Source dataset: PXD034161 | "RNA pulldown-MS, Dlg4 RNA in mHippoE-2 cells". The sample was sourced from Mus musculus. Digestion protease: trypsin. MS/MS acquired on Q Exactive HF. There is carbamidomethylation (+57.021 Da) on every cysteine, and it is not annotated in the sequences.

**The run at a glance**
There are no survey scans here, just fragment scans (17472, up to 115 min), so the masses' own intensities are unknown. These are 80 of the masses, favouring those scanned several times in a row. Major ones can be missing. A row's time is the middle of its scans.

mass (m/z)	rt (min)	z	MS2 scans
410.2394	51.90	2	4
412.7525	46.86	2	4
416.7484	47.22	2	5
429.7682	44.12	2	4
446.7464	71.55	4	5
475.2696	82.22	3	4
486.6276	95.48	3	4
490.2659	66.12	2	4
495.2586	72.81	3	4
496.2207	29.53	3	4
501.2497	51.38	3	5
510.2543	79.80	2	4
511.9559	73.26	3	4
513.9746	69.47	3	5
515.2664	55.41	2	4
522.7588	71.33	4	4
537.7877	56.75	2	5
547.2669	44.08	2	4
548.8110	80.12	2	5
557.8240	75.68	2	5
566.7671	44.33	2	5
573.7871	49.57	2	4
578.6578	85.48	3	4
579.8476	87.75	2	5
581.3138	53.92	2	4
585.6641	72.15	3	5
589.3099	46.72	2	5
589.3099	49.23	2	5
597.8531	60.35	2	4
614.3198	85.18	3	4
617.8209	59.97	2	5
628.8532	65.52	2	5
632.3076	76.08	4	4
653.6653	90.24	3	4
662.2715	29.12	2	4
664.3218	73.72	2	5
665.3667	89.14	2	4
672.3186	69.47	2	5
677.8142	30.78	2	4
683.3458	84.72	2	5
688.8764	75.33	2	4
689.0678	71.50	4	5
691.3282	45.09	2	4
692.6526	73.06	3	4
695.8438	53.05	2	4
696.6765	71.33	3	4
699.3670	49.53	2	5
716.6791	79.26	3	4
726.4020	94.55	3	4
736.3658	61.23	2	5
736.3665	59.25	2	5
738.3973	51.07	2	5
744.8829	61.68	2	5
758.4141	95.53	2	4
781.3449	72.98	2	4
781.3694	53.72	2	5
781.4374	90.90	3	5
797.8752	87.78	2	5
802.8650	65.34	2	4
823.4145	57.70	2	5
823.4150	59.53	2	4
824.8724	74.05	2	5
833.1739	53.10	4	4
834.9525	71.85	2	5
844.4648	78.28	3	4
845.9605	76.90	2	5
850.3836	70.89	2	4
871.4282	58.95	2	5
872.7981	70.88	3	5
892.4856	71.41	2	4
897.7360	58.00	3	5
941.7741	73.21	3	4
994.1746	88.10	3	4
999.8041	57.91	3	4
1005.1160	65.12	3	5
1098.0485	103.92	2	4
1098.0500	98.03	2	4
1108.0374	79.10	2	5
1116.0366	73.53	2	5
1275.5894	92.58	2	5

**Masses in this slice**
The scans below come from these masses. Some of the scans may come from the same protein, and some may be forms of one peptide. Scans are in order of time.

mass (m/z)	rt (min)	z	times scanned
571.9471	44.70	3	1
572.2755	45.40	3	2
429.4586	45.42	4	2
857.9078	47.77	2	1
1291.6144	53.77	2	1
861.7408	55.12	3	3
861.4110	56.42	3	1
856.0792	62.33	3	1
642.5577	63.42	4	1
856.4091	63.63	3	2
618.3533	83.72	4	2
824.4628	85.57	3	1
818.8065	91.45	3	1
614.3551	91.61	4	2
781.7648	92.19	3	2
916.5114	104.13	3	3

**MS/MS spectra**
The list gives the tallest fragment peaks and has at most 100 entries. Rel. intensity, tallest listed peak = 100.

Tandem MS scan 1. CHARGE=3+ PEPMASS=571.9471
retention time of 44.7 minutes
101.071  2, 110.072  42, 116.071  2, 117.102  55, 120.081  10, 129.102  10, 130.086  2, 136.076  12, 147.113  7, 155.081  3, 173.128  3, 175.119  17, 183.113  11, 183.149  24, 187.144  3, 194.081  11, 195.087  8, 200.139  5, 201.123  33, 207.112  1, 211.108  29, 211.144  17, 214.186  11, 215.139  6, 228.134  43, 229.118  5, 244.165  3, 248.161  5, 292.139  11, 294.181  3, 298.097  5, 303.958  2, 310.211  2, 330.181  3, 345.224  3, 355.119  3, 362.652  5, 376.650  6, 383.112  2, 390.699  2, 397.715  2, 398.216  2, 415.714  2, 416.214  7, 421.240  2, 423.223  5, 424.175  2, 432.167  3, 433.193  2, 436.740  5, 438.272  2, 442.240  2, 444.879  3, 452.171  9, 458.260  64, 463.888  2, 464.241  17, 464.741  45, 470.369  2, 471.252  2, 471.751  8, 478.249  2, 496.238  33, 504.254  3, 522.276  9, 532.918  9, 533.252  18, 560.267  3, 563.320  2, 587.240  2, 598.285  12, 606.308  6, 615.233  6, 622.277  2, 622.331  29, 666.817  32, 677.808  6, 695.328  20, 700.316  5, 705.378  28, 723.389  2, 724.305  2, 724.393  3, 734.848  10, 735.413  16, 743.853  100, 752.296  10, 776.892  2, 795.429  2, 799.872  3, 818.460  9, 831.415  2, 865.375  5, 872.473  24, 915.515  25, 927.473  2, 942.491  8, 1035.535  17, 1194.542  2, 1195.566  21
Marked peaks:
y1: 175.119
y3: 345.224
y5: 622.331
y6: 735.413
y7: 872.473
y7²⁺: 436.740
y8: 1035.535
y9: 1195.566
y9²⁺: 598.285
y10²⁺: 666.817
y11²⁺: 695.328
y11³⁺: 463.888
y12²⁺: 743.853
y12³⁺: 496.238
b2: 228.134
y4-NH3: 442.240
b2-NH3: 211.108
a2: 200.139
internal-PGH: 292.139
internal-GHC: 355.119
internal-PGHC: 452.171
internal-PGHCY: 615.233
internal-PGHCYH: 752.296
imm. Q: 101.071
imm. H: 110.072
imm. Y: 136.076
Likeliest peptide: VQPGHCYHLYNGLR - very high
Protein: ATP-dependent DNA/RNA helicase DHX36 (Dhx36, Q8VHK9)

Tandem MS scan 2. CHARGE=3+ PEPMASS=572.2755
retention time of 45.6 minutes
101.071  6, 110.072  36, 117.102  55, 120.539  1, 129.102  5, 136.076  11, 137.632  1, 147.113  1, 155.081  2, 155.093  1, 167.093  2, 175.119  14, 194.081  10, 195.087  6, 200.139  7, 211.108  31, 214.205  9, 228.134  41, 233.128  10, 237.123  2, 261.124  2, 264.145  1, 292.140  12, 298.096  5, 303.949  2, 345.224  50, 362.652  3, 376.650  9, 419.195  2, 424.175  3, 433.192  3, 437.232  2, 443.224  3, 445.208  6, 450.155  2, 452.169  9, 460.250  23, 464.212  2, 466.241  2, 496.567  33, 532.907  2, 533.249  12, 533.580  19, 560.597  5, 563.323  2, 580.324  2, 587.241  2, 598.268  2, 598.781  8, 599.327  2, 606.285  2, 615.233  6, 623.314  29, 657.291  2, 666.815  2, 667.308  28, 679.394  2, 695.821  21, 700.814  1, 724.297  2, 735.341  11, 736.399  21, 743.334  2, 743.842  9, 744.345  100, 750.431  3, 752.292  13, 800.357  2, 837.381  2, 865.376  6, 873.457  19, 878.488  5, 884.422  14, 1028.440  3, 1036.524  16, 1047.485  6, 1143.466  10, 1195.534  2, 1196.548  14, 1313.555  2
Against scan 1, this peptide measures about 0.99 Da heavier. Shared peaks include scan 1's b2, y1 and y3. Moved by the same mass, divided by the ion's charge: scan 1's y5 to 623.314, y6 to 736.399, y7 to 873.457, y7²⁺ to 437.232, y8 to 1036.524.
Marked peaks:
y1: 175.119
y3: 345.224
y4: 460.250
y5: 623.314
y6: 736.399
y7: 873.457
y7²⁺: 437.232
y8: 1036.524
y9: 1196.548
y9²⁺: 598.781
y10²⁺: 667.308
y11²⁺: 695.821
y11³⁺: 464.212
y12²⁺: 744.345
y12³⁺: 496.567
b2: 228.134
y4-NH3: 443.224
y5-NH3: 606.285
b2-NH3: 211.108
a2: 200.139
internal-PG: 155.081
internal-GH-CO: 167.093
internal-GH: 195.087
internal-PGH: 292.140
internal-HC: 298.096
internal-PGHC: 452.169
internal-PGHCY: 615.233
internal-PGHCYH: 752.292
imm. Q: 101.071
imm. H: 110.072
imm. Y: 136.076
Likeliest peptide: VQPGHCYHLYN[Deamidated]GLR - very high
Protein: ATP-dependent DNA/RNA helicase DHX36 (Dhx36, Q8VHK9)

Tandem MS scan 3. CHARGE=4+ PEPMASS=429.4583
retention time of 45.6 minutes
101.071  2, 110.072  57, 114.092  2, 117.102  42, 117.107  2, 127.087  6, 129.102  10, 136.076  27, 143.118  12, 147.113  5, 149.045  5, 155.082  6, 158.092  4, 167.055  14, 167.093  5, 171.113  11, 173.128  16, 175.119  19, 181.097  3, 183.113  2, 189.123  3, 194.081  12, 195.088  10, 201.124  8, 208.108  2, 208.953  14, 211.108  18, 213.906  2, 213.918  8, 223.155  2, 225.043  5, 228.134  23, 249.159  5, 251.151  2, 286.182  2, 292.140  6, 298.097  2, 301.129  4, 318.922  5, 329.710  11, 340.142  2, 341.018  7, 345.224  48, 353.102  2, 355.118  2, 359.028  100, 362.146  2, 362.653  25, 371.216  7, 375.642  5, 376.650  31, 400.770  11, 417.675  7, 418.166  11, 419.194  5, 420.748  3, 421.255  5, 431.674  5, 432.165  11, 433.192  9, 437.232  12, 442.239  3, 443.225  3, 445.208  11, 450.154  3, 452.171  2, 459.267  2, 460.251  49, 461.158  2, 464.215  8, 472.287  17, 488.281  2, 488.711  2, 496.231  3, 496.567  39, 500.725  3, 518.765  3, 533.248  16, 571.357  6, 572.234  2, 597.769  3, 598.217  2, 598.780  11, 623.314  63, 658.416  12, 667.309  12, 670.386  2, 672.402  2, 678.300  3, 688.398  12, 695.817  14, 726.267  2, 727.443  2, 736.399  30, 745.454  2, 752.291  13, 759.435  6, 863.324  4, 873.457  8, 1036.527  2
The same neutral mass as scan 2, at another charge and at about the same time. The peaks in common include scan 2's y7, y7²⁺, y8, y9²⁺, y10²⁺, y11²⁺, y11³⁺ and y12³⁺.
Marked peaks:
y1: 175.119
y3: 345.224
y4: 460.251
y5: 623.314
y6: 736.399
y7: 873.457
y7²⁺: 437.232
y8: 1036.527
y8²⁺: 518.765
y9²⁺: 598.780
y10²⁺: 667.309
y10³⁺: 445.208
y11²⁺: 695.817
y11³⁺: 464.215
y12³⁺: 496.567
b2: 228.134
b10³⁺: 419.194
y1-NH3: 158.092
y4-H2O: 442.239
y4-NH3: 443.225
b2-NH3: 211.108
internal-PG-CO: 127.087
internal-GL-CO: 143.118
internal-PG: 155.082
internal-GH-CO: 167.093
internal-GL: 171.113
internal-GH: 195.088
internal-HL-CO: 223.155
internal-HL: 251.151
internal-PGH: 292.140
internal-HC: 298.097
internal-YH: 301.129
internal-GHC: 355.118
internal-PGHC: 452.171
internal-HCY: 461.158
internal-HCYH: 598.217
internal-PGHCYH: 752.291
imm. Q: 101.071
imm. H: 110.072
imm. Y: 136.076
Likeliest peptide: VQPGHCYHLYN[Deamidated]GLR - very high
Protein: ATP-dependent DNA/RNA helicase DHX36 (Dhx36, Q8VHK9)

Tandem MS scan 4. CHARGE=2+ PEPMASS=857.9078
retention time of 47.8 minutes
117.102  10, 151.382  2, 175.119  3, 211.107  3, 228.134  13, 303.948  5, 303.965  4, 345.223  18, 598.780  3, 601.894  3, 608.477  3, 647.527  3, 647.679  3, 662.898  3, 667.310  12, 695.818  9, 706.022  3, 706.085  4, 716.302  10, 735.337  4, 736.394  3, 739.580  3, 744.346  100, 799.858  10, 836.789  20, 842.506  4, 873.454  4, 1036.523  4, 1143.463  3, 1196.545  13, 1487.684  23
The same neutral mass as scan 3, at another charge, but 2 min later. Shared peaks include scan 3's y1, y3, y6, y7, y8, y9²⁺, y10²⁺ and y11²⁺.
Marked peaks:
y1: 175.119
y3: 345.223
y6: 736.394
y7: 873.454
y8: 1036.523
y9: 1196.545
y9²⁺: 598.780
y10²⁺: 667.310
y11²⁺: 695.818
y12: 1487.684
y12²⁺: 744.346
b2: 228.134
y13-NH3²⁺: 799.858
b2-NH3: 211.107
Likeliest peptide: VQPGHCYHLYN[Deamidated]GLR - very high
Protein: ATP-dependent DNA/RNA helicase DHX36 (Dhx36, Q8VHK9)

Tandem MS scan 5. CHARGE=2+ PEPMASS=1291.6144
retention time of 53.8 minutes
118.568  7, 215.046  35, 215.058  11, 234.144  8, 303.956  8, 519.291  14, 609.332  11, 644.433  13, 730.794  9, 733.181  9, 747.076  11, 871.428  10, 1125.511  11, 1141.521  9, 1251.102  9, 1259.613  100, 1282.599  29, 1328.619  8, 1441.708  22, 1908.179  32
Marked peaks:
y2: 234.144
y4: 519.291
y10: 1141.521
b5: 609.332
b7: 871.428
b11: 1328.619
b12: 1441.708
b19²⁺: 1125.511
precursor-CH4SO²⁺: 1259.613
precursor-H2O²⁺: 1282.599
Likeliest peptide: IKETHFDTQNNISTM[Oxidation]SAEWVSK - high
Protein: ATP-dependent DNA/RNA helicase DHX36 (Dhx36, Q8VHK9)

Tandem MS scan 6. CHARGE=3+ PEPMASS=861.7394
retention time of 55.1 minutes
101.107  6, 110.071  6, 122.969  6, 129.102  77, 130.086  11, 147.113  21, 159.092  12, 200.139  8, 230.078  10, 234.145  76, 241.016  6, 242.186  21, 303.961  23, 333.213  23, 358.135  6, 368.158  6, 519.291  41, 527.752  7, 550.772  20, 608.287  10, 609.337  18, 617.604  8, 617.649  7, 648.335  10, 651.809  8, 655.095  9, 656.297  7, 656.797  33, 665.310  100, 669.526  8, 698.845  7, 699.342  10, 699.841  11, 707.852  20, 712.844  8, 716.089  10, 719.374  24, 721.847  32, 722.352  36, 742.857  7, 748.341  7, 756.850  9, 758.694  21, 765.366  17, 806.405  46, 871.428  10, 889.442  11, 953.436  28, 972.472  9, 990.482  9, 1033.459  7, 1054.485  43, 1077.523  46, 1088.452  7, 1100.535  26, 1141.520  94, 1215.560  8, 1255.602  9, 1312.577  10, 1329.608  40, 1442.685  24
Compared with scan 5, this peptide measures about 0.98 Da heavier. Recurring here: scan 5's b5, b7, y2, y4 and y10. Shifted by that mass: scan 5's b11 to 1329.608, b12 to 1442.685.
Marked peaks:
y1: 147.113
y2: 234.145
y3: 333.213
y4: 519.291
y5: 648.335
y6: 719.374
y7: 806.405
y8: 953.436
y9: 1054.485
y9²⁺: 527.752
y10: 1141.520
b2: 242.186
b5: 609.337
b7: 871.428
b8: 972.472
b9: 1100.535
b9²⁺: 550.772
b10: 1215.560
b10²⁺: 608.287
b11: 1329.608
b11²⁺: 665.310
b12: 1442.685
b12²⁺: 721.847
b13²⁺: 765.366
y1-H2O: 129.102
y1-NH3: 130.086
y8-CH4SO: 889.442
y9-CH4SO: 990.482
y10-CH4SO: 1077.523
b11-NH3: 1312.577
b11-H2O²⁺: 656.297
b11-NH3²⁺: 656.797
b12-H2O²⁺: 712.844
b13-NH3²⁺: 756.850
internal-N[Deamidated]N: 230.078
internal-QN[Deamidated]N: 358.135
internal-ETH: 368.158
imm. K: 101.107
imm. H: 110.071
imm. W: 159.092
b12²⁺ M+1: 722.352
Likeliest peptide: IKETHFDTQN[Deamidated]NISTM[Oxidation]SAEWVSK - high / IKETHFDTQNN[Deamidated]ISTM[Oxidation]SAEWVSK - very low
Protein: ATP-dependent DNA/RNA helicase DHX36 (Dhx36, Q8VHK9)

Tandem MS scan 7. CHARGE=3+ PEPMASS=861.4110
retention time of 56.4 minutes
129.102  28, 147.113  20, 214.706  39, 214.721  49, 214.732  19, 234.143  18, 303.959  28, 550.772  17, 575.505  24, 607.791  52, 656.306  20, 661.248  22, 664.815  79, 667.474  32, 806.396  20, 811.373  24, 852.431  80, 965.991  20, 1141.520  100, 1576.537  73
Relative to scan 6, this peptide measures about 0.99 Da lighter. Shared peaks include that scan's b9²⁺, y1, y2, y7 and y10. Shifted by that mass, divided by the ion's charge: scan 6's b10²⁺ to 607.791, b11²⁺ to 664.815.
Marked peaks:
y1: 147.113
y2: 234.143
y7: 806.396
y10: 1141.520
b9²⁺: 550.772
b10²⁺: 607.791
b11²⁺: 664.815
y1-H2O: 129.102
b11-NH3²⁺: 656.306
Likeliest peptide: IKETHFDTQNNISTM[Oxidation]SAEWVSK - high
Protein: ATP-dependent DNA/RNA helicase DHX36 (Dhx36, Q8VHK9)

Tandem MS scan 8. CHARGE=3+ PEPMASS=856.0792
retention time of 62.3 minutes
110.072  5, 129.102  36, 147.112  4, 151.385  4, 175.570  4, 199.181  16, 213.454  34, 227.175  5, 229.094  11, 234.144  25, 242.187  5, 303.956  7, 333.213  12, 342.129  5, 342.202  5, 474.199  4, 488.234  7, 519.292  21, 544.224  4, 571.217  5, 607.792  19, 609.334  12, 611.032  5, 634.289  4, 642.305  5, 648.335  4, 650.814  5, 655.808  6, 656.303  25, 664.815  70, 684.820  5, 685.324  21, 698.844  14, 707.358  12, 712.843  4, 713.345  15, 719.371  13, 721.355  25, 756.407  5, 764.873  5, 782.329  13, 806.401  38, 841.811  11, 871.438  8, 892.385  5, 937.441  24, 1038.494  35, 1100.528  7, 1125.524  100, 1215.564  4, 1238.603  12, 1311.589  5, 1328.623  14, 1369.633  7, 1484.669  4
Relative to scan 7, the neutral mass is about 16.00 Da lighter. Shared peaks include that scan's b10²⁺, b11²⁺, y1, y2 and y7. Shifted by that mass: that scan's y10 to 1125.524.
Marked peaks:
y1: 147.112
y2: 234.144
y3: 333.213
y4: 519.292
y5: 648.335
y6: 719.371
y7: 806.401
y8: 937.441
y9: 1038.494
y10: 1125.524
y11: 1238.603
b2: 242.187
b5: 609.334
b6: 756.407
b7: 871.438
b9: 1100.528
b10²⁺: 607.792
b11: 1328.623
b11²⁺: 664.815
b12²⁺: 721.355
b13²⁺: 764.873
y1-H2O: 129.102
b11-NH3: 1311.589
b11-H2O²⁺: 655.808
b11-NH3²⁺: 656.303
b12-NH3²⁺: 712.843
internal-NN: 229.094
internal-SAEW: 474.199
imm. H: 110.072
Likeliest peptide: IKETHFDTQNNISTMSAEWVSK - very high
Protein: ATP-dependent DNA/RNA helicase DHX36 (Dhx36, Q8VHK9)

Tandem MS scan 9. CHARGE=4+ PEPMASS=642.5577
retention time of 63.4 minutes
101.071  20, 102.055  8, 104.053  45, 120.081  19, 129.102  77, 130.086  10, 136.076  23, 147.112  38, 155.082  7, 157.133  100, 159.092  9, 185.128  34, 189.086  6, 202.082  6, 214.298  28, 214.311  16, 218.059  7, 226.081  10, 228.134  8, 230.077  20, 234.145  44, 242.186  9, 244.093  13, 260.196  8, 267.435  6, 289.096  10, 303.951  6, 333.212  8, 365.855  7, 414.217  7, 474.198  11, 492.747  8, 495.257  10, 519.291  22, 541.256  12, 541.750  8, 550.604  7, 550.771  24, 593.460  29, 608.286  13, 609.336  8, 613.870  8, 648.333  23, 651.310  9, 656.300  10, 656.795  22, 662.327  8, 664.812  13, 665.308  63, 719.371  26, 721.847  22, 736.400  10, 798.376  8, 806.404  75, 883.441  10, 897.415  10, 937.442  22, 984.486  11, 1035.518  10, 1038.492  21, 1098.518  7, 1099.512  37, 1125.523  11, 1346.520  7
Compared with scan 8, the neutral mass is about 0.99 Da heavier. The peaks in common include scan 8's y3, y4, y5, y6, y7, y8, y9 and y10. Moved by the same mass, divided by the ion's charge: that scan's b10²⁺ to 608.286, b11²⁺ to 665.308, b12²⁺ to 721.847.
Marked peaks:
y1: 147.112
y2: 234.145
y3: 333.212
y4: 519.291
y5: 648.333
y6: 719.371
y7: 806.404
y8: 937.442
y9: 1038.492
y10: 1125.523
y14²⁺: 798.376
b2: 242.186
b5: 609.336
b9²⁺: 550.771
b10²⁺: 608.286
b11²⁺: 665.308
b12²⁺: 721.847
y1-H2O: 129.102
y1-NH3: 130.086
b11-H2O²⁺: 656.300
b11-NH3²⁺: 656.795
internal-ST: 189.086
internal-N[Deamidated]N-CO: 202.082
internal-NI: 228.134
internal-N[Deamidated]N: 230.077
internal-QN[Deamidated]: 244.093
internal-SAEW: 474.198
imm. Q: 101.071
imm. E: 102.055
imm. M: 104.053
imm. F: 120.081
imm. W: 159.092
Likeliest peptide: IKETHFDTQN[Deamidated]NISTMSAEWVSK - high / IKETHFDTQNN[Deamidated]ISTMSAEWVSK - very low
Protein: ATP-dependent DNA/RNA helicase DHX36 (Dhx36, Q8VHK9)

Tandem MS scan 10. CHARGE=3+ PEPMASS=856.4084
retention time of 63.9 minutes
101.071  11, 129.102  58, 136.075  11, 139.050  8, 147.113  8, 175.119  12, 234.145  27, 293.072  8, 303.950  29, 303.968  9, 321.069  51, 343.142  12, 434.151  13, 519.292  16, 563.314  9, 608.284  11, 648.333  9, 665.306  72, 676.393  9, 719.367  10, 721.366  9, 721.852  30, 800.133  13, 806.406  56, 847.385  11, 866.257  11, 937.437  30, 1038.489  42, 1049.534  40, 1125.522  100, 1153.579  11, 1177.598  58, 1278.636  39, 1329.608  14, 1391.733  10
The same neutral mass as scan 9, at another charge and at about the same time. Recurring here: scan 9's y2, y4, y5, y6, y7, y8, y9 and y10.
Marked peaks:
y1: 147.113
y2: 234.145
y4: 519.292
y5: 648.333
y6: 719.367
y7: 806.406
y8: 937.437
y9: 1038.489
y10: 1125.522
b10²⁺: 608.284
b11: 1329.608
b11²⁺: 665.306
b12²⁺: 721.852
y1-H2O: 129.102
imm. Q: 101.071
Likeliest peptide: IKETHFDTQN[Deamidated]NISTMSAEWVSK - low / IKETHFDTQ[Deamidated]NNISTMSAEWVSK - very low / IKETHFDTQNN[Deamidated]ISTMSAEWVSK - very low
Protein: ATP-dependent DNA/RNA helicase DHX36 (Dhx36, Q8VHK9)

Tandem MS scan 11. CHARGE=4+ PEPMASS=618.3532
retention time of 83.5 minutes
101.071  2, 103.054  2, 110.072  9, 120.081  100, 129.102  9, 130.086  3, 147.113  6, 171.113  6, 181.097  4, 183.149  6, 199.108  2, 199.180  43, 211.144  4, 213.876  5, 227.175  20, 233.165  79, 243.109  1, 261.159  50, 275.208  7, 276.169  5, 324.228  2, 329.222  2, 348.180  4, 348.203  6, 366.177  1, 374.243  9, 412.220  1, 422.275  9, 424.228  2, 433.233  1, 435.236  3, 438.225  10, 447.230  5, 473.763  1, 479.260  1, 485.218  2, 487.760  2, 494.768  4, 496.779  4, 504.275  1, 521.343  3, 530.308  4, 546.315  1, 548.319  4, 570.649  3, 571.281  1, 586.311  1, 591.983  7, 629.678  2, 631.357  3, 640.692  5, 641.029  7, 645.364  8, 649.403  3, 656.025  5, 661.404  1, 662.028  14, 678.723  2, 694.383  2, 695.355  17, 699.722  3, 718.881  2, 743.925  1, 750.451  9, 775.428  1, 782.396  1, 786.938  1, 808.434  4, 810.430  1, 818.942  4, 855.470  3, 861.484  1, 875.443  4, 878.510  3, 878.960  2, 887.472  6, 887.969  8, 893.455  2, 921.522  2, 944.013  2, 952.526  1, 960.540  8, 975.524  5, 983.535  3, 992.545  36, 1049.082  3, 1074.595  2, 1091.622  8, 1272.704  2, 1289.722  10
Marked peaks:
y1: 147.113
y2: 275.208
y3: 422.275
y4: 521.343
y5: 649.403
y6: 750.451
y7: 878.510
y8: 992.545
y8²⁺: 496.779
y9: 1091.622
y9²⁺: 546.315
y11: 1289.722
y11²⁺: 645.364
y12²⁺: 718.881
y13²⁺: 775.428
y14²⁺: 818.942
y15²⁺: 887.472
y15³⁺: 591.983
y16²⁺: 944.013
y16³⁺: 629.678
y17³⁺: 662.028
y18²⁺: 1049.082
y18³⁺: 699.722
b2: 261.159
b3: 374.243
b17²⁺: 975.524
y1-H2O: 129.102
y1-NH3: 130.086
y7-NH3: 861.484
y9-NH3: 1074.595
y11-NH3: 1272.704
y14-CH4SO²⁺: 786.938
y14-NH3²⁺: 810.430
y15-CH4SO²⁺: 855.470
y15-NH3²⁺: 878.960
y17-H2O²⁺: 983.535
a2: 233.165
internal-PT-CO: 171.113
internal-PT-H2O: 181.097
internal-IP-CO: 183.149
internal-PT: 199.108
internal-LI-CO: 199.180
internal-IP: 211.144
internal-LI: 227.175
internal-NQ: 243.109
internal-FK: 276.169
internal-IIP: 324.228
internal-PLH: 348.203
internal-PTVN: 412.220
internal-PLHS: 435.236
internal-HSLM[Oxidation]: 485.218
internal-PLHSL: 548.319
internal-PLHSLM[Oxidation]: 695.355
imm. Q: 101.071
imm. H: 110.072
imm. F: 120.081
y15²⁺ M+1: 887.969
Likeliest peptide: FLIIPLHSLM[Oxidation]PTVNQTQVFKK - very high
Protein: ATP-dependent DNA/RNA helicase DHX36 (Dhx36, Q8VHK9)

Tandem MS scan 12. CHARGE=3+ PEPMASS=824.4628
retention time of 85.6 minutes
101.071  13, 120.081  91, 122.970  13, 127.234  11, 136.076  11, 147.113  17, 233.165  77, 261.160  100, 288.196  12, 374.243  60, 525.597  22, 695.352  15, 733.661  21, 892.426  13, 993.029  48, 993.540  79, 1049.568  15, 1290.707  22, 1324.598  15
Against scan 11, this peptide measures about 0.98 Da heavier. The peaks in common include that scan's b2, b3 and y1. Moved by the same mass, divided by the ion's charge: scan 11's y8 to 993.540, y11 to 1290.707, y18²⁺ to 1049.568.
Marked peaks:
y1: 147.113
y8: 993.540
y11: 1290.707
y17²⁺: 993.029
y18²⁺: 1049.568
b2: 261.160
b3: 374.243
a2: 233.165
internal-PLHSLM[Oxidation]: 695.352
imm. Q: 101.071
imm. F: 120.081
Likeliest peptide: FLIIPLHSLM[Oxidation]PTVN[Deamidated]QTQVFKK - low / FLIIPLHSLM[Oxidation]PTVNQTQ[Deamidated]VFKK - very low / FLIIPLHSLM[Oxidation]PTVNQ[Deamidated]TQVFKK - very low
Protein: ATP-dependent DNA/RNA helicase DHX36 (Dhx36, Q8VHK9)

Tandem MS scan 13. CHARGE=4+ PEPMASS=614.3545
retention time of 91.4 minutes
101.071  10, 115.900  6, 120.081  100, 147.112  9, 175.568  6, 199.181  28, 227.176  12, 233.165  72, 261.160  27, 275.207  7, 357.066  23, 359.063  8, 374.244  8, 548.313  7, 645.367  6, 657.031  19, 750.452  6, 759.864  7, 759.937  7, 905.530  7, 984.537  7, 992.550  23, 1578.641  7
Relative to scan 11, the neutral mass is about 15.99 Da lighter. Recurring here: scan 11's b2, b3, y1, y2, y6, y8 and y11²⁺.
Marked peaks:
y1: 147.112
y2: 275.207
y6: 750.452
y8: 992.550
y11²⁺: 645.367
y17²⁺: 984.537
b2: 261.160
b3: 374.244
a2: 233.165
internal-LI-CO: 199.181
internal-LI: 227.176
imm. Q: 101.071
imm. F: 120.081
Likeliest peptide: FLIIPLHSLMPTVNQTQVFKK - high
Protein: ATP-dependent DNA/RNA helicase DHX36 (Dhx36, Q8VHK9)

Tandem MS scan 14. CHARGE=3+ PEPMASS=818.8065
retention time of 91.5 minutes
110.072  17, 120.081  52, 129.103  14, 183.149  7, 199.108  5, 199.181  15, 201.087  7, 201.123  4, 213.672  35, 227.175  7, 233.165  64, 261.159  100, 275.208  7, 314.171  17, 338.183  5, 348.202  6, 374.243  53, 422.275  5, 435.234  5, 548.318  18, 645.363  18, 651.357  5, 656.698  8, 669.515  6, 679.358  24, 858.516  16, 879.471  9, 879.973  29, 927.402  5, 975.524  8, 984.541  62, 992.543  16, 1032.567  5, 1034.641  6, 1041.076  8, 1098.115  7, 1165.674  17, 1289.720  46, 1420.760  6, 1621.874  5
Same neutral mass as scan 13, at another charge and at about the same time. Recurring here: that scan's b2, b3, y2, y8, y11²⁺ and y17²⁺.
Marked peaks:
y2: 275.208
y3: 422.275
y8: 992.543
y11: 1289.720
y11²⁺: 645.363
y12: 1420.760
y15²⁺: 879.471
y17²⁺: 984.541
y18²⁺: 1041.076
b2: 261.159
b3: 374.243
b9: 1034.641
b10: 1165.674
y1-H2O: 129.103
y8-NH3: 975.524
y18-NH3²⁺: 1032.567
a2: 233.165
internal-PT: 199.108
internal-LI-CO: 199.181
internal-SL: 201.123
internal-LI: 227.175
internal-LHS: 338.183
internal-PLH: 348.202
internal-PLHS: 435.234
internal-PLHSL: 548.318
internal-PLHSLM: 679.358
imm. H: 110.072
imm. F: 120.081
Likeliest peptide: FLIIPLHSLMPTVNQTQVFKK - high
Protein: ATP-dependent DNA/RNA helicase DHX36 (Dhx36, Q8VHK9)

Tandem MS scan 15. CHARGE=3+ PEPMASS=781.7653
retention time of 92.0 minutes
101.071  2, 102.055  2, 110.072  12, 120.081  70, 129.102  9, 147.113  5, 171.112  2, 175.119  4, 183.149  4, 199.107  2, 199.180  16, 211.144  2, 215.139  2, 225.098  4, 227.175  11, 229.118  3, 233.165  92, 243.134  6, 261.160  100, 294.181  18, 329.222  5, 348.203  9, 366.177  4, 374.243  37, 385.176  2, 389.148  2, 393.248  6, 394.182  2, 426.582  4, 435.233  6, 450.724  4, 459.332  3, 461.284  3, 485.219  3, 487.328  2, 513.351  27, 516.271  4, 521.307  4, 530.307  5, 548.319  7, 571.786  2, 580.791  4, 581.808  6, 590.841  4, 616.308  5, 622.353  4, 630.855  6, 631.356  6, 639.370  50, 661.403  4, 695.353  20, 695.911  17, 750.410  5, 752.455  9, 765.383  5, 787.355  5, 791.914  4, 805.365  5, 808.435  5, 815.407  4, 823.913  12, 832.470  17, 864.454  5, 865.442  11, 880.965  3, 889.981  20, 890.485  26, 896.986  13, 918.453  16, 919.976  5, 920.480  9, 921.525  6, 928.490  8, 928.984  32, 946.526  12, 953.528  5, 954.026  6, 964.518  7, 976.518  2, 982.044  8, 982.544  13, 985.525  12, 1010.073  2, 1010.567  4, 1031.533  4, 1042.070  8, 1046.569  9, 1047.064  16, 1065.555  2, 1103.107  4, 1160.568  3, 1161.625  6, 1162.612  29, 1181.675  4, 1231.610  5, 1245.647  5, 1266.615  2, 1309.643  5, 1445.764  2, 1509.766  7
Relative to scan 11, the neutral mass is about 127.11 Da lighter. Shared peaks include scan 11's b2, b3 and y1. Moved by the same mass, divided by the ion's charge: scan 11's y8 to 865.442 (y7 here), y9 to 964.518 (y8 here), y11 to 1162.612 (y10 here), y11²⁺ to 581.808 (y10²⁺ here), y15²⁺ to 823.913 (y14²⁺ here).
Marked peaks:
y1: 147.113
y2: 294.181
y3: 393.248
y4: 521.307
y5: 622.353
y6: 750.410
y7: 865.442
y8: 964.518
y9: 1065.555
y10: 1162.612
y10²⁺: 581.808
y11: 1309.643
y13: 1509.766
y14²⁺: 823.913
y16²⁺: 928.984
y17²⁺: 985.525
y18²⁺: 1042.070
b2: 261.160
b3: 374.243
b4: 487.328
b8²⁺: 461.284
b10: 1181.675
y1-H2O: 129.102
y11-CH4SO: 1245.647
y13-CH4SO: 1445.764
y14-CH4SO²⁺: 791.914
y14-NH3²⁺: 815.407
y16-CH4SO²⁺: 896.986
y16-H2O²⁺: 919.976
y17-CH4SO²⁺: 953.528
y17-H2O²⁺: 976.518
y18-CH4SO²⁺: 1010.073
b11-H2O²⁺: 630.855
a2: 233.165
a4: 459.332
internal-PT-CO: 171.112
internal-IP-CO: 183.149
internal-PT: 199.107
internal-LI-CO: 199.180
internal-IP: 211.144
internal-HS: 225.098
internal-LI: 227.175
internal-PLH: 348.203
internal-PLHS: 435.233
internal-HSLM[Oxidation]: 485.219
internal-PLHSL: 548.319
internal-PLHSLM[Oxidation]: 695.353
imm. Q: 101.071
imm. H: 110.072
imm. F: 120.081
b11-H2O²⁺ M+1: 631.356
y16-H2O²⁺ M+1: 920.480
y17-CH4SO²⁺ M+1: 954.026
y18-CH4SO²⁺ M+1: 1010.567
Likeliest peptide: FLIIPLHSLM[Oxidation]PTVN[Deamidated]QTQVFK - high
Protein: ATP-dependent DNA/RNA helicase DHX36 (Dhx36, Q8VHK9)

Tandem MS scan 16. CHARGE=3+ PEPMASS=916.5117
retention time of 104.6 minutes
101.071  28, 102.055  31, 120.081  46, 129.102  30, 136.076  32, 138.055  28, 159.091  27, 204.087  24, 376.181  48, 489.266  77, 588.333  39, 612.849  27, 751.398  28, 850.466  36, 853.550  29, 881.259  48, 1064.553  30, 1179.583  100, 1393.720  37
Marked peaks:
y4: 376.181
y5: 489.266
y6: 588.333
y7: 751.398
y8: 850.466
y10: 1064.553
y11: 1179.583
y13: 1393.720
b8: 853.550
y1-H2O: 129.102
b12-NH3²⁺: 612.849
imm. E: 102.055
imm. Y: 136.076
Likeliest peptide: KIVIATNIAETSITIDDVVYVIDGGK - high
Protein: ATP-dependent DNA/RNA helicase DHX36 (Dhx36, Q8VHK9)

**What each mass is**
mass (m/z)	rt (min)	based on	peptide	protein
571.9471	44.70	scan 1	VQPGHCYHLYNGLR	Dhx36
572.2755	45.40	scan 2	VQPGHCYHLYN[Deamidated]GLR	Dhx36
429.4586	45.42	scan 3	VQPGHCYHLYN[Deamidated]GLR	Dhx36
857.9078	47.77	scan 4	VQPGHCYHLYN[Deamidated]GLR	Dhx36
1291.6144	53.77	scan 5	IKETHFDTQNNISTM[Oxidation]SAEWVSK	Dhx36
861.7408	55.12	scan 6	IKETHFDTQN[Deamidated]NISTM[Oxidation]SAEWVSK (site uncertain)	Dhx36
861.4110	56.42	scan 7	IKETHFDTQNNISTM[Oxidation]SAEWVSK	Dhx36
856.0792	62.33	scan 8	IKETHFDTQNNISTMSAEWVSK	Dhx36
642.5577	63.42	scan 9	IKETHFDTQN[Deamidated]NISTMSAEWVSK (site uncertain)	Dhx36
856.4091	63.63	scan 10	IKETHFDTQN[Deamidated]NISTMSAEWVSK (site uncertain)	Dhx36
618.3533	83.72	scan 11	FLIIPLHSLM[Oxidation]PTVNQTQVFKK	Dhx36
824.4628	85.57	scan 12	FLIIPLHSLM[Oxidation]PTVN[Deamidated]QTQVFKK (site uncertain)	Dhx36
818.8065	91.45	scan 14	FLIIPLHSLMPTVNQTQVFKK	Dhx36
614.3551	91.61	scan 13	FLIIPLHSLMPTVNQTQVFKK	Dhx36
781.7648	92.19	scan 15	FLIIPLHSLM[Oxidation]PTVN[Deamidated]QTQVFK	Dhx36
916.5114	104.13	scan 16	KIVIATNIAETSITIDDVVYVIDGGK	Dhx36

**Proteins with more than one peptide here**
- Scans 1, 2, 3, 4, 5, 6, 7, 8, 9, 10, 11, 12, 13, 14, 15 and 16: 5 peptides of ATP-dependent DNA/RNA helicase DHX36 (Dhx36, Q8VHK9). These scans cover residues 512-532, 539-586 and 599-612 of its 1001 residues.